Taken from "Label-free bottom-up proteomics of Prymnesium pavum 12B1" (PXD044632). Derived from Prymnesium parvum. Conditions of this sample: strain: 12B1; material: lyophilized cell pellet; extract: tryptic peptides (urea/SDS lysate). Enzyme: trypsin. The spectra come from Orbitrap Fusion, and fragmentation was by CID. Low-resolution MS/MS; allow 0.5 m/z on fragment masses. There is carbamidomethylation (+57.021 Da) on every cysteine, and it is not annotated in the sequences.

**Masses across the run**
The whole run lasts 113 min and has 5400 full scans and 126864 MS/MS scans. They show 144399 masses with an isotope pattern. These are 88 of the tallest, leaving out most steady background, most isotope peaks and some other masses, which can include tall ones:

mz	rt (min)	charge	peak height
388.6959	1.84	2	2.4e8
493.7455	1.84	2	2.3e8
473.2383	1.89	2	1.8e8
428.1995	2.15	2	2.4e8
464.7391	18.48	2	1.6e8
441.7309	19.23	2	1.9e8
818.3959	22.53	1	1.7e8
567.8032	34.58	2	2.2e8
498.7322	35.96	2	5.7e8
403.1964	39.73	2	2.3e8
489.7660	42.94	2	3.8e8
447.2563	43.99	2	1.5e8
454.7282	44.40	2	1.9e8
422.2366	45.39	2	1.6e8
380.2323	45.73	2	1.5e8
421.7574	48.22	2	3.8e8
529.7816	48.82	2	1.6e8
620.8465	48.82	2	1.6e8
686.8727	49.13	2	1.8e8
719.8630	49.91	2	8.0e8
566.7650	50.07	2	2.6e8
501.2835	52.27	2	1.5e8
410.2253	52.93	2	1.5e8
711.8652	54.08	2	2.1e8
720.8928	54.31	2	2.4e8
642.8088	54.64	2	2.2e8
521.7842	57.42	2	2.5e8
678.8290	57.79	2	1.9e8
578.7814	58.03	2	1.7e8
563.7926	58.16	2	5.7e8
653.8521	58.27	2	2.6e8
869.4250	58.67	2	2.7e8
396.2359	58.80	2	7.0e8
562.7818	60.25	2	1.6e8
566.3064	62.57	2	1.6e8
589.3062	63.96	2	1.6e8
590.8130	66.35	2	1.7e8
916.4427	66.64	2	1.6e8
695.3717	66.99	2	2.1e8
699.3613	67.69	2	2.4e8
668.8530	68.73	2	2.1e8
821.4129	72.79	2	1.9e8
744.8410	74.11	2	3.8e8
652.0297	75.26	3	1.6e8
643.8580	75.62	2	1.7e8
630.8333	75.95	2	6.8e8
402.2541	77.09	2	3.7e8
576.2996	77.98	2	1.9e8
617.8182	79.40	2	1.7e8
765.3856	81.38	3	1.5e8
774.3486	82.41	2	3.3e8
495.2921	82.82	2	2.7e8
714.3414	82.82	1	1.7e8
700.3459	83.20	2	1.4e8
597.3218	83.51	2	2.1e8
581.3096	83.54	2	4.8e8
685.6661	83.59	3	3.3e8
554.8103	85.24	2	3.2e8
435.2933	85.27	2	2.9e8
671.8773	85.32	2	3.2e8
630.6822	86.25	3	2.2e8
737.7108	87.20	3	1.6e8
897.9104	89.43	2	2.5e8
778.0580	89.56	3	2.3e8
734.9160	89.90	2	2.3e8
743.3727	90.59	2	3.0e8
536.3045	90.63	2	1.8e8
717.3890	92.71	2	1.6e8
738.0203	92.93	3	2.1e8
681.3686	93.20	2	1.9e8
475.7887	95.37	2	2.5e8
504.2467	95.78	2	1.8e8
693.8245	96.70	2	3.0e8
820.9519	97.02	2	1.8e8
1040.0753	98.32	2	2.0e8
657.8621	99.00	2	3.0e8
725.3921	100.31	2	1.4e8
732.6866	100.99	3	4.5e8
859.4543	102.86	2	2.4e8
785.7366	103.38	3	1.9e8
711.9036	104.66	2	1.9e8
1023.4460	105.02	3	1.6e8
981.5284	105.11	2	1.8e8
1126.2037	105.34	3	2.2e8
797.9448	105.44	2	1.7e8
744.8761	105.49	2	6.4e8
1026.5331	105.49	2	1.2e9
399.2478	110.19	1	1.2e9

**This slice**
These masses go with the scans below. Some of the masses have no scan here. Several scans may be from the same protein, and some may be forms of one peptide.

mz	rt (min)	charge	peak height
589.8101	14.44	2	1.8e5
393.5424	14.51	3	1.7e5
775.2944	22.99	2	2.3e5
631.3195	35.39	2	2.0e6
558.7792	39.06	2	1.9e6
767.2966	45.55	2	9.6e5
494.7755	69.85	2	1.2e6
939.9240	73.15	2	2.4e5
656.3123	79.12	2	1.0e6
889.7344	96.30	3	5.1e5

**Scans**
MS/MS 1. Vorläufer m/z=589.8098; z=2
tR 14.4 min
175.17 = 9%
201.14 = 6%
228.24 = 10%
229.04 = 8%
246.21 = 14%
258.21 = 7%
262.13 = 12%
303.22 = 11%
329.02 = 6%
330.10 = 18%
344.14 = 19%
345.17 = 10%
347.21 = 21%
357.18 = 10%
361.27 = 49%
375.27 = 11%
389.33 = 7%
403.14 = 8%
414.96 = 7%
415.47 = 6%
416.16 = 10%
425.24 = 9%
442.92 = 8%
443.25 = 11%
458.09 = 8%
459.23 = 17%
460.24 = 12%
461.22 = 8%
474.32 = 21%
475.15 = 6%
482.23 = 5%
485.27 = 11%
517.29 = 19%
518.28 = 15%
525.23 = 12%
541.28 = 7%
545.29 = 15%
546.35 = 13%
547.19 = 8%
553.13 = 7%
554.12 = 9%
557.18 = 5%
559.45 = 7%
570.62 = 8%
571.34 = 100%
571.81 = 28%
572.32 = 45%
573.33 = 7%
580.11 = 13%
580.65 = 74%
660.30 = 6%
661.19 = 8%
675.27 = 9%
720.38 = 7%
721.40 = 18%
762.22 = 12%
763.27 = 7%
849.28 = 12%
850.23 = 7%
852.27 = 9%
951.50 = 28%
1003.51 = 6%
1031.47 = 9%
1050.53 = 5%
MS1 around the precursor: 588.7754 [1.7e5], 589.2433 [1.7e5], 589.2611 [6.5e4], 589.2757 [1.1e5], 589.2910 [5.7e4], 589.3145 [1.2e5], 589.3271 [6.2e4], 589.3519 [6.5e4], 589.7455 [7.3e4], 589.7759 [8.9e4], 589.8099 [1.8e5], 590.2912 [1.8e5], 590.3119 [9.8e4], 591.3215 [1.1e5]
Top candidate: KVVMSSSPSTR, 99%
Protein: 3-beta hydroxysteroid dehydrogenase/isomerase domain-containing protein (AB1Y20_007905, A0AB34IUT4)
Fragment annotation: 580.65 -> p-H2O^2; 361.27 -> y7^2; 951.50 -> y9; 721.40 -> y7; 545.29 -> b5; 228.24 -> b2; 175.17 -> y1; 852.27 -> y8; 458.09 -> b4; 258.21 -> y2-H2O; 1050.53 -> y10

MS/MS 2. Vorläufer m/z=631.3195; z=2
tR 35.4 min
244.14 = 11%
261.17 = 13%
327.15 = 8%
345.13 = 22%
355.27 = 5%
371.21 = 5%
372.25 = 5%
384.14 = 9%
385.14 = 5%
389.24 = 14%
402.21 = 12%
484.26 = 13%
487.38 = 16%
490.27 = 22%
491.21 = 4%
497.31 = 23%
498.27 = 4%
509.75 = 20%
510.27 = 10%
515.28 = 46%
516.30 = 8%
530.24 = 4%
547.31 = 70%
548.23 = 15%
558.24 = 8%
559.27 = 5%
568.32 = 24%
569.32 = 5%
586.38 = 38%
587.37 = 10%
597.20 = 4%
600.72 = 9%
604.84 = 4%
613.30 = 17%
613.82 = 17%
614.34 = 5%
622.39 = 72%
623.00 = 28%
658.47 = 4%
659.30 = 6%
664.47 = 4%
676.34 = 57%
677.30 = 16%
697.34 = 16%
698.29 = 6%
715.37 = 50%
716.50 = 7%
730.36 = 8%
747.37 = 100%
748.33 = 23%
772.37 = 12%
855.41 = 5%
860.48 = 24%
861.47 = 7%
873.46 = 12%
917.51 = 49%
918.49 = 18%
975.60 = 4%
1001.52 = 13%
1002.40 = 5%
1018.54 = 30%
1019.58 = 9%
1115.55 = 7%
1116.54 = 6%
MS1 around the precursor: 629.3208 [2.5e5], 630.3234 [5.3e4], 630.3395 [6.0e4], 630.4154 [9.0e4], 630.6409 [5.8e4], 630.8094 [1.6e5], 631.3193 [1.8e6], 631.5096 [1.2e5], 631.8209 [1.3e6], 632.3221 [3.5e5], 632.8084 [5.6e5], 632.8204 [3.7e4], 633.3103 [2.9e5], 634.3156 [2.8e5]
Top candidate: SGVTGLAEGTQNK, 99%
Protein: 3-beta hydroxysteroid dehydrogenase/isomerase domain-containing protein (AB1Y20_007905, A0AB34IUT4)
Fragment annotation: 747.37 -> y7; 622.39 -> p-H2O^2; 547.31 -> y5; 676.34 -> y6; 715.37 -> b8; 917.51 -> y9; 515.28 -> b6; 586.38 -> b7; 1018.54 -> y10; 860.48 -> y8; 568.32 -> b7-H2O; 748.33 -> y7+i; 497.31 -> b6-H2O; 490.27 -> y4; 345.13 -> b4; 509.75 -> y10^2; 918.49 -> y9+i; 677.30 -> y6+i; 697.34 -> b8-H2O; 548.23 -> y5+i; 389.24 -> y3; 1001.52 -> b11; 261.17 -> y2; 402.21 -> b5; 873.46 -> b10; 772.37 -> b9; 244.14 -> b3; 587.37 -> b7+i; 1019.58 -> y10+i; 384.14 -> b5-H2O; 516.30 -> b6+i; 730.36 -> y7-NH3; 327.15 -> b4-H2O; 716.50 -> b8+i; 1115.55 -> b12; 861.47 -> y8+i; 659.30 -> y6-NH3; 698.29 -> b8-H2O+i; 1116.54 -> b12+i; 1002.40 -> b11+i; 855.41 -> b10-H2O; 372.25 -> y3-NH3; 371.21 -> y3-H2O; 498.27 -> b6-H2O+i; 530.24 -> y5-NH3; 491.21 -> y4+i; 658.47 -> y6-H2O

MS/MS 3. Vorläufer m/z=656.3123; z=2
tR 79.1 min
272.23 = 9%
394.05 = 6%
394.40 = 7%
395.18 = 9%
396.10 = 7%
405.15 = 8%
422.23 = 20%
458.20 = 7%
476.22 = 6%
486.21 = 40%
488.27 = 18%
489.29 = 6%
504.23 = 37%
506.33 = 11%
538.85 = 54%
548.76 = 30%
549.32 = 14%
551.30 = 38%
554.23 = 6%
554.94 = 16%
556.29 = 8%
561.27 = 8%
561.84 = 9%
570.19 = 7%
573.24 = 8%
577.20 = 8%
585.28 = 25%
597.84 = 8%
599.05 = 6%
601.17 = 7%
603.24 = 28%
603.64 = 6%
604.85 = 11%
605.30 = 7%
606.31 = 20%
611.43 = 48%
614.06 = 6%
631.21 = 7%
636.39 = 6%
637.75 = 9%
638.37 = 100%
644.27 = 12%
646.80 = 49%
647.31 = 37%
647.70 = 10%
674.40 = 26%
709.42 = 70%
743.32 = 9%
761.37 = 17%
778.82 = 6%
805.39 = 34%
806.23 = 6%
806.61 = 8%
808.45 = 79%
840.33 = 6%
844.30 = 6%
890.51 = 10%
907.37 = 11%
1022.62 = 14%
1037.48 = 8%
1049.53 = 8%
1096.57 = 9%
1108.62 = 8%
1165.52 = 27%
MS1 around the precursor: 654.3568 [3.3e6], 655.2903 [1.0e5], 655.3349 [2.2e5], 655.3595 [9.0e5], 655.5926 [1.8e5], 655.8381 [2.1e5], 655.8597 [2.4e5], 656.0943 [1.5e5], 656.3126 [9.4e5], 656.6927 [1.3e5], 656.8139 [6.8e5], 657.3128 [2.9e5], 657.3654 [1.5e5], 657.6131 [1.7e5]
Top candidate: GTMDVVASEFQK, 99%
Protein: Uncharacterized protein (AB1Y20_021183, A0AB34JIZ5)
Fragment annotation: 638.37 -> y5; 808.45 -> y7; 709.42 -> y6; 486.21 -> b5-H2O; 551.30 -> y4; 647.31 -> p-H2O^2; 504.23 -> b5; 603.24 -> b6; 1165.52 -> b11; 674.40 -> b7; 585.28 -> b6-H2O; 422.23 -> y3; 761.37 -> b8; 1022.62 -> y9; 907.37 -> y8; 890.51 -> b9 or y8-NH3; 272.23 -> b3-H2O; 743.32 -> b8-H2O; 405.15 -> b4; 1037.48 -> b10; 476.22 -> a5

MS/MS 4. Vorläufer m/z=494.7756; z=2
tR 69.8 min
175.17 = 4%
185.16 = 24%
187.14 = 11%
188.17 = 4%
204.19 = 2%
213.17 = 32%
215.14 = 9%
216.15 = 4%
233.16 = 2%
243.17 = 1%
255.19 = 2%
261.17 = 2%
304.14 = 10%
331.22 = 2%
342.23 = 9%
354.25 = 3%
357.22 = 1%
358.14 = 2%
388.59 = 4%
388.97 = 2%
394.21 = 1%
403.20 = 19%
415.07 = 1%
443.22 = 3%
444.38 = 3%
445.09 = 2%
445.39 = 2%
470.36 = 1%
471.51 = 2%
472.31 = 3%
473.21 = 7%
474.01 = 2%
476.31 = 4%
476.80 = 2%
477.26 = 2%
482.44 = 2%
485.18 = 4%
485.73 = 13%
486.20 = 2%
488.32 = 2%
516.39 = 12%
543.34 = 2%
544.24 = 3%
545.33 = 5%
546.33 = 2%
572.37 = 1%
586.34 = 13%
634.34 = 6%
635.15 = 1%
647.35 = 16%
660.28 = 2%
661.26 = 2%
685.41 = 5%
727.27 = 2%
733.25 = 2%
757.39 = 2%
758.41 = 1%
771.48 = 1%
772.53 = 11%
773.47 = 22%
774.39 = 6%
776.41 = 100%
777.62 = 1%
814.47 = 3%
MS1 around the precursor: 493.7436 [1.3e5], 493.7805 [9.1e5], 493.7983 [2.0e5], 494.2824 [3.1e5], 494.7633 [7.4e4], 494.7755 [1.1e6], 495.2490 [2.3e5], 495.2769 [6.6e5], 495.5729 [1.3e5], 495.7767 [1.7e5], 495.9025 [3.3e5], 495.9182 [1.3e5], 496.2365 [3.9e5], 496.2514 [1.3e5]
Top candidate: LVEMLVER, 99%
Protein: 3-beta hydroxysteroid dehydrogenase/isomerase domain-containing protein (AB1Y20_007905, A0AB34IUT4)
Fragment annotation: 776.41 -> y6; 213.17 -> b2; 185.16 -> a2; 403.20 -> y3; 647.35 -> y5; 586.34 -> b5; 485.73 -> p-H2O^2; 516.39 -> y4; 304.14 -> y2; 342.23 -> b3; 473.21 -> b4; 685.41 -> b6; 175.17 -> y1; 814.47 -> b7; 474.01 -> b4+i

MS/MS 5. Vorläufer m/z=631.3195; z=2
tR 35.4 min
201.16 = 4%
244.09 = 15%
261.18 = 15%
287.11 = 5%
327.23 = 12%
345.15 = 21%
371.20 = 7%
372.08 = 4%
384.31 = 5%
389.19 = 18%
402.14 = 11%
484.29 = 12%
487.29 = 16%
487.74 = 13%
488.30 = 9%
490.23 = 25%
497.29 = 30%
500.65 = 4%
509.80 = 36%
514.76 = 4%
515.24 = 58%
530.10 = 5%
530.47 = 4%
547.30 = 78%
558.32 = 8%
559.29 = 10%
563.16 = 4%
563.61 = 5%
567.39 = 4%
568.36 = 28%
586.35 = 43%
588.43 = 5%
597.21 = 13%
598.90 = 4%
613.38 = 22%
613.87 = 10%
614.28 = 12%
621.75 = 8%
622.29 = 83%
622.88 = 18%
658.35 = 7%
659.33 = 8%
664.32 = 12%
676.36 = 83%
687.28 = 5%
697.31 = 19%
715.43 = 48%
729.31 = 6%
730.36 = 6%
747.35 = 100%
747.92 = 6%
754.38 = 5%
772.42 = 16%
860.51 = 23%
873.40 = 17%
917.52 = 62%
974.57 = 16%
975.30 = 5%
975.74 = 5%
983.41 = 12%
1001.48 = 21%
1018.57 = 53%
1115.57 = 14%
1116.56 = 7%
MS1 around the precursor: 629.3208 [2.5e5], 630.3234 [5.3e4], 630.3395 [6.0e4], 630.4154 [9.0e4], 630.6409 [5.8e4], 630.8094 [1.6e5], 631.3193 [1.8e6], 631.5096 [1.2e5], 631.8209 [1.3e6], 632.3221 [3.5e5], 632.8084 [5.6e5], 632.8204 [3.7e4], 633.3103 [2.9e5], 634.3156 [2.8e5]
Same precursor as scan 2 and at about the same time. The peaks in common include scan 2's y4, y5, y6, y7, y8, y9, y10 and y10^2.
Top candidate: SGVTGLAEGTQNK, 99%
Protein: 3-beta hydroxysteroid dehydrogenase/isomerase domain-containing protein (AB1Y20_007905, A0AB34IUT4)
Fragment annotation: 747.35 -> y7; 676.36 -> y6; 622.29 -> p-H2O^2; 547.30 -> y5; 917.52 -> y9; 515.24 -> b6; 1018.57 -> y10; 715.43 -> b8; 586.35 -> b7; 509.80 -> y10^2; 497.29 -> b6-H2O; 568.36 -> b7-H2O; 490.23 -> y4; 860.51 -> y8; 345.15 -> b4; 1001.48 -> b11; 697.31 -> b8-H2O; 389.19 -> y3; 873.40 -> b10; 772.42 -> b9; 487.29 -> a6; 261.18 -> y2; 244.09 -> b3; 1115.57 -> b12; 983.41 -> b11-H2O; 327.23 -> b4-H2O; 402.14 -> b5; 559.29 -> y11^2; 558.32 -> a7; 659.33 -> y6-NH3; 1116.56 -> b12+i; 658.35 -> y6-H2O; 371.20 -> y3-H2O; 729.31 -> y7-H2O; 384.31 -> b5-H2O; 754.38 -> b9-H2O

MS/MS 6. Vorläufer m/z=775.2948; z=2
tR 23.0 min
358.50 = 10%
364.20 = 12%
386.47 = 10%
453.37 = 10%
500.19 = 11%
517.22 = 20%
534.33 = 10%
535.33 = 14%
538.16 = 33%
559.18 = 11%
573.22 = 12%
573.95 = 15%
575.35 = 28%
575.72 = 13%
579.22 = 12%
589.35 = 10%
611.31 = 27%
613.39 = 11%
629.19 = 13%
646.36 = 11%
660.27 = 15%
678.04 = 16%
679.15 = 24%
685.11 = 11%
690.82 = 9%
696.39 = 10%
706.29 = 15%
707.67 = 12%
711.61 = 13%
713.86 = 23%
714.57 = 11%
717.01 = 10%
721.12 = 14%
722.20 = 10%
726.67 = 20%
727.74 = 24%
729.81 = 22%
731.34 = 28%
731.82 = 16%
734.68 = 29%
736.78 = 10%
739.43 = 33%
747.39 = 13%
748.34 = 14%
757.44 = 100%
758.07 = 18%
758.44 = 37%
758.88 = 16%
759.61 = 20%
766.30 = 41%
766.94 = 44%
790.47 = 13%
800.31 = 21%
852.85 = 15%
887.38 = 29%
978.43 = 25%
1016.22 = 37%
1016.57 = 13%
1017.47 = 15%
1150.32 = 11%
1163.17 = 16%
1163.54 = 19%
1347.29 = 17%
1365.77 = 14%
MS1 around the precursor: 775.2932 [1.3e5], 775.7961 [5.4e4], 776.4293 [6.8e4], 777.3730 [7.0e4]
Top candidate: GQSNFESDM[+15.9949]SSCGK, 99%
Protein: Uncharacterized protein (AB1Y20_021183, A0AB34JIZ5)
Fragment annotation: 766.30 -> p-H2O^2; 1016.22 -> y9; 538.16 -> y5; 887.38 -> y8; 800.31 -> y7; 517.22 -> b5-NH3; 1163.54 -> y10; 364.20 -> y3; 685.11 -> y6; 646.36 -> b6-NH3; 534.33 -> b5

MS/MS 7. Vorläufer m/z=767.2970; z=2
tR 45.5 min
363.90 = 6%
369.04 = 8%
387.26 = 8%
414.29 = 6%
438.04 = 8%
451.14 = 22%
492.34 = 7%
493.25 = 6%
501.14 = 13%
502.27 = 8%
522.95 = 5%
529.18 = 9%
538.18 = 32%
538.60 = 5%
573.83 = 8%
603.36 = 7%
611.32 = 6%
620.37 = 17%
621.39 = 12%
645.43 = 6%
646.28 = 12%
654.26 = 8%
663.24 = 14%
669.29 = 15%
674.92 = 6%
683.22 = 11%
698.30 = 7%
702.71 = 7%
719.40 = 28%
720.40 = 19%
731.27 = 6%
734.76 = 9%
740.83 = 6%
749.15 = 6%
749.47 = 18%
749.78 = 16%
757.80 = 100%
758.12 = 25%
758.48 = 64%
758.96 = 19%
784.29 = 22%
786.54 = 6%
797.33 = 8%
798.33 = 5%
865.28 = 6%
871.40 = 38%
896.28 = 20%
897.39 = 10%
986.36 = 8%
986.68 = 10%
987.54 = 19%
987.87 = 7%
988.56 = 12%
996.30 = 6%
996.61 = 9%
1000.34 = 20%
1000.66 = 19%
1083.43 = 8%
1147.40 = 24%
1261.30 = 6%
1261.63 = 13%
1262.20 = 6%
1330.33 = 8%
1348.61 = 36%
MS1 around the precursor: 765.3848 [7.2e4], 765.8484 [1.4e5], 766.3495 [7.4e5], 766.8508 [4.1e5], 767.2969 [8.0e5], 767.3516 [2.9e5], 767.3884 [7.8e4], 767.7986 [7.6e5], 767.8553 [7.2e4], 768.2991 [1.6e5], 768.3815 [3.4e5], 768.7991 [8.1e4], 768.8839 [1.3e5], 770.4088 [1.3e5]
Relative to scan 6, the neutral mass is about 16.00 Da lighter. Shared peaks include scan 6's y5. Shifted by that mass: scan 6's y6 to 669.29, y7 to 784.29, y8 to 871.40, y9 to 1000.34, y10 to 1147.40.
Top candidate: GQSNFESDMSSCGK, 99%
Protein: Uncharacterized protein (AB1Y20_021183, A0AB34JIZ5)
Fragment annotation: 757.80 -> p-H2O^2; 871.40 -> y8; 1348.61 -> y12; 538.18 -> y5; 1147.40 -> y10; 451.14 -> y4; 784.29 -> y7; 1000.34 -> y9; 669.29 -> y6; 663.24 -> b6; 501.14 -> y9^2; 646.28 -> b6-NH3; 1330.33 -> b12; 1083.43 -> b10; 387.26 -> b4; 369.04 -> b4-H2O; 865.28 -> b8; 996.30 -> b9; 674.92 -> y12^2

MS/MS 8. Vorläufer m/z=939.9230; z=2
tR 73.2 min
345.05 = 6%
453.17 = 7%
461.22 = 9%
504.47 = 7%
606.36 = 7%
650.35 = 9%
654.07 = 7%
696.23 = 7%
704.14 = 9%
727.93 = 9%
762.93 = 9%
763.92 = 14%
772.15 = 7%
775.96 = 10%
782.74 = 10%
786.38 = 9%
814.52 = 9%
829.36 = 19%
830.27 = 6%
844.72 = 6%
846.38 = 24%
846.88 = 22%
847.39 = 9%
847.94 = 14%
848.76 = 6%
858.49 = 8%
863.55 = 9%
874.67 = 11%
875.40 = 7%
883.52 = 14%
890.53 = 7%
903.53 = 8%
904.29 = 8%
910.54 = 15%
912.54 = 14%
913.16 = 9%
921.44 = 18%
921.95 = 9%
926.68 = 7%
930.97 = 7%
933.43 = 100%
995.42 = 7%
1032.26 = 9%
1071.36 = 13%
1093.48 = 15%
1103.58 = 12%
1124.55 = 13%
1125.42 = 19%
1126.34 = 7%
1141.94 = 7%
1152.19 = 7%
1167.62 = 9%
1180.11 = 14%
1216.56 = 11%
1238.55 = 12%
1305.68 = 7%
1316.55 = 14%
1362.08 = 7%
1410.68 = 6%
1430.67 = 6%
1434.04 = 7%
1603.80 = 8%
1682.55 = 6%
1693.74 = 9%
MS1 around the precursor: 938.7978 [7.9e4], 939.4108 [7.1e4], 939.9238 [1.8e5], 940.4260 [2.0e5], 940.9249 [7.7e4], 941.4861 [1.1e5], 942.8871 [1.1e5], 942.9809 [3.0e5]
Top candidate: SSSGLSGSLAVPADDDNMR, 90%
Protein: Uncharacterized protein (AB1Y20_020852, A0AB34JYP4)
Fragment annotation: 933.43 -> y8; 829.36 -> b10-H2O; 1103.58 -> y10; 1216.56 -> y11; 650.35 -> y5; 1032.26 -> y9; 930.97 -> p-H2O^2; 1430.67 -> y14-NH3; 830.27 -> b10-H2O+i

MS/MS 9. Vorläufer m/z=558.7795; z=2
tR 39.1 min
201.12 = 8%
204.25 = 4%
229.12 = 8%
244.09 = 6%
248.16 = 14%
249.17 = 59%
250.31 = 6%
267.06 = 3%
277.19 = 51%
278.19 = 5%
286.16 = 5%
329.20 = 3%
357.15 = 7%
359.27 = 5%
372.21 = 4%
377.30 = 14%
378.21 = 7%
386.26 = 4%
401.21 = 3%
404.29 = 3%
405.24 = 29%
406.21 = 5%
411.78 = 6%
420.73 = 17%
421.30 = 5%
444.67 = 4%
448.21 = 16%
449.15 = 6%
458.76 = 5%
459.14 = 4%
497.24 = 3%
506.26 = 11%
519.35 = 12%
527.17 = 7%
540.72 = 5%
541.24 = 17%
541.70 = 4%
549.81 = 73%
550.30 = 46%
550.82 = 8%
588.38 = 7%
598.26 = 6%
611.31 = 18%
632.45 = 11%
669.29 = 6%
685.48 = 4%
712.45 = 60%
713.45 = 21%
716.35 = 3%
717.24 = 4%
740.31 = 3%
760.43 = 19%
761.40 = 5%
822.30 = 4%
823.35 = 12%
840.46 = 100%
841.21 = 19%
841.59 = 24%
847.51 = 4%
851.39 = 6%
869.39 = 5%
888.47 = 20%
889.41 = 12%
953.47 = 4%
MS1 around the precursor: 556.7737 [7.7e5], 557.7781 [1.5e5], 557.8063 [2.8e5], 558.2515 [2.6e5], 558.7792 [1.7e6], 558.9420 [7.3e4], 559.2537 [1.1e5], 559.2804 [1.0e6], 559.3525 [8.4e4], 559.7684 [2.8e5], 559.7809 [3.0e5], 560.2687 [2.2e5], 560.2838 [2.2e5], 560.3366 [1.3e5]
Top candidate: YLQTYAETK, 99%
Protein: 3-beta hydroxysteroid dehydrogenase/isomerase domain-containing protein (AB1Y20_007905, A0AB34IUT4)
Fragment annotation: 840.46 -> y7; 549.81 -> p-H2O^2; 712.45 -> y6; 249.17 -> a2; 277.19 -> b2; 405.24 -> b3; 713.45 -> y6+i; 611.31 -> y5; 420.73 -> y7^2; 448.21 -> y4; 248.16 -> y2; 377.30 -> y3 or a3; 823.35 -> y7-NH3; 506.26 -> b4; 669.29 -> b5; 851.39 -> b7-H2O; 449.15 -> y4+i; 406.21 -> b3+i; 869.39 -> b7; 359.27 -> y3-H2O; 740.31 -> b6

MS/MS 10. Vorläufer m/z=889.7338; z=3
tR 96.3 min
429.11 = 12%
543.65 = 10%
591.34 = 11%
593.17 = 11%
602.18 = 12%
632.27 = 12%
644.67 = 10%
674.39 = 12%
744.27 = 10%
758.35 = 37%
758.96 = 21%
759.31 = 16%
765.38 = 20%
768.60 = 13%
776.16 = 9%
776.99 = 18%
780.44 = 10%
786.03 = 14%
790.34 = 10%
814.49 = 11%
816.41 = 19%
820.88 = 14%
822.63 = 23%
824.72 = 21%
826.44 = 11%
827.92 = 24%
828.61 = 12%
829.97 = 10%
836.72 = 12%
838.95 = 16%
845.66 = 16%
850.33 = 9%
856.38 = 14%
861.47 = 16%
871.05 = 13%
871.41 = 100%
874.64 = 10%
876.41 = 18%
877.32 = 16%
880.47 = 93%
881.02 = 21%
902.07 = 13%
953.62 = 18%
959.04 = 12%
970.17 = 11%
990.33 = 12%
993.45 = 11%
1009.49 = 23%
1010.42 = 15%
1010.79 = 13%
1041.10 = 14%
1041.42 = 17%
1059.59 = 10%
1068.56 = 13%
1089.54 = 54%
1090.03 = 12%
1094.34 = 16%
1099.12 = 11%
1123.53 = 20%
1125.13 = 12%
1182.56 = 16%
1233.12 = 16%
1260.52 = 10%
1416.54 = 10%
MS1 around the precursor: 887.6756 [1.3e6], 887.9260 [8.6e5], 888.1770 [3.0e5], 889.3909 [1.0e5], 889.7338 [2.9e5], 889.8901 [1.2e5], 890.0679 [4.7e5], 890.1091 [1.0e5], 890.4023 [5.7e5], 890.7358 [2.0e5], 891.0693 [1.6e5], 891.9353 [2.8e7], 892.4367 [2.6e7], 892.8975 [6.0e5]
Top candidate: AMTDACTDDFMTIAVAPHQVYGPR, 90%
Protein: 3-beta hydroxysteroid dehydrogenase/isomerase domain-containing protein (AB1Y20_007905, A0AB34IUT4)
Fragment annotation: 1089.54 -> y19^2; 1009.49 -> y18^2; 822.63 -> b15^2 or y22^3; 1123.53 -> y10; 953.62 -> y8; 1233.12 -> y22^2; 1182.56 -> y21^2; 856.38 -> y7; 959.04 -> y17^2; 1125.13 -> y20^2; 632.27 -> b6-H2O; 591.34 -> y5

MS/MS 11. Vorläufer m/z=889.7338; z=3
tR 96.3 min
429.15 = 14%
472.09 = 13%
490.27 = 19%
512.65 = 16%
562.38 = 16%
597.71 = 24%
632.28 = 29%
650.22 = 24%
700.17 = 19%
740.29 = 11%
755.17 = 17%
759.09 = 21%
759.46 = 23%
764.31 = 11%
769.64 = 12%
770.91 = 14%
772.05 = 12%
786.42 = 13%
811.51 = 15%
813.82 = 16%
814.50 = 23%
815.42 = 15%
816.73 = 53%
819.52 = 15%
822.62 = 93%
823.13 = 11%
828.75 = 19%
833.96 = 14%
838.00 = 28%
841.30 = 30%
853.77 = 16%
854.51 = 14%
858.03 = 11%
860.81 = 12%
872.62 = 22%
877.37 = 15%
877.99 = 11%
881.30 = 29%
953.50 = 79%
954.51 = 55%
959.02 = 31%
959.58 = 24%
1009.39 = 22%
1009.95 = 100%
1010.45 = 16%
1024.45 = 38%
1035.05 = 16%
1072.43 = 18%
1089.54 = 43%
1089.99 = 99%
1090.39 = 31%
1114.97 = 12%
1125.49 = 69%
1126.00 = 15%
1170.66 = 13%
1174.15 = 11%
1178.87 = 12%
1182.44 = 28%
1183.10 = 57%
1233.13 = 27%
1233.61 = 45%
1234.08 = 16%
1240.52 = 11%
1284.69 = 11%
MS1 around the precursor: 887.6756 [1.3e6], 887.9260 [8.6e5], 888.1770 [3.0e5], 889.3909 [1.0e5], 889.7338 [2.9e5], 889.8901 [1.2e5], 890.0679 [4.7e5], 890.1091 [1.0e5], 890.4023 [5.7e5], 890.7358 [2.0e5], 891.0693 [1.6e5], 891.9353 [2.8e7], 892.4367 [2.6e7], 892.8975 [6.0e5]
Same precursor as scan 10 and at about the same time. The peaks in common include that scan's y8, y17^2, y18^2, y19^2, y20^2, y21^2 and y22^2.
Top candidate: AMTDACTDDFMTIAVAPHQVYGPR, 99%
Protein: 3-beta hydroxysteroid dehydrogenase/isomerase domain-containing protein (AB1Y20_007905, A0AB34IUT4)
Fragment annotation: 1009.95 -> y18^2; 1089.99 -> y19^2; 822.62 -> b15^2 or y22^3; 953.50 -> y8; 1125.49 -> y20^2; 954.51 -> y8+i; 1024.45 -> y9; 959.02 -> y17^2; 632.28 -> b6-H2O; 1182.44 -> y21^2; 1233.13 -> y22^2; 650.22 -> b6; 490.27 -> b5; 562.38 -> y10^2; 770.91 -> y14^2; 472.09 -> b5-H2O; 858.03 -> b16^2

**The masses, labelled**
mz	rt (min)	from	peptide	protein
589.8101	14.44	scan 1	KVVMSSSPSTR	3-beta hydroxysteroid dehydrogenase/isomerase domain-containing protein (A0AB34IUT4)
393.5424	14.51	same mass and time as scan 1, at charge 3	KVVMSSSPSTR	3-beta hydroxysteroid dehydrogenase/isomerase domain-containing protein (A0AB34IUT4)
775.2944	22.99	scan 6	GQSNFESDM[+15.9949]SSCGK	Uncharacterized protein (A0AB34JIZ5)
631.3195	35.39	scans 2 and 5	SGVTGLAEGTQNK	3-beta hydroxysteroid dehydrogenase/isomerase domain-containing protein (A0AB34IUT4)
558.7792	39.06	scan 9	YLQTYAETK	3-beta hydroxysteroid dehydrogenase/isomerase domain-containing protein (A0AB34IUT4)
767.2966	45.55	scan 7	GQSNFESDMSSCGK	Uncharacterized protein (A0AB34JIZ5)
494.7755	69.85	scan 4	LVEMLVER	3-beta hydroxysteroid dehydrogenase/isomerase domain-containing protein (A0AB34IUT4)
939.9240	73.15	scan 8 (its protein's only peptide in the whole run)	SSSGLSGSLAVPADDDNMR	Uncharacterized protein (A0AB34JYP4) (rests on one peptide)
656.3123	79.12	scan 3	GTMDVVASEFQK	Uncharacterized protein (A0AB34JIZ5)
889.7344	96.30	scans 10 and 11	AMTDACTDDFMTIAVAPHQVYGPR	3-beta hydroxysteroid dehydrogenase/isomerase domain-containing protein (A0AB34IUT4)

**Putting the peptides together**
- Scans 1, 2, 4, 5, 9, 10 and 11: 5 peptides of 3-beta hydroxysteroid dehydrogenase/isomerase domain-containing protein (AB1Y20_007905, A0AB34IUT4). These scans cover residues 42-49, 133-143, 165-173, 179-202 and 377-389 of its 398 residues.
- Scans 3, 6 and 7: 2 peptides of Uncharacterized protein (AB1Y20_021183, A0AB34JIZ5). These scans cover residues 33-46 and 187-198 of its 264 residues.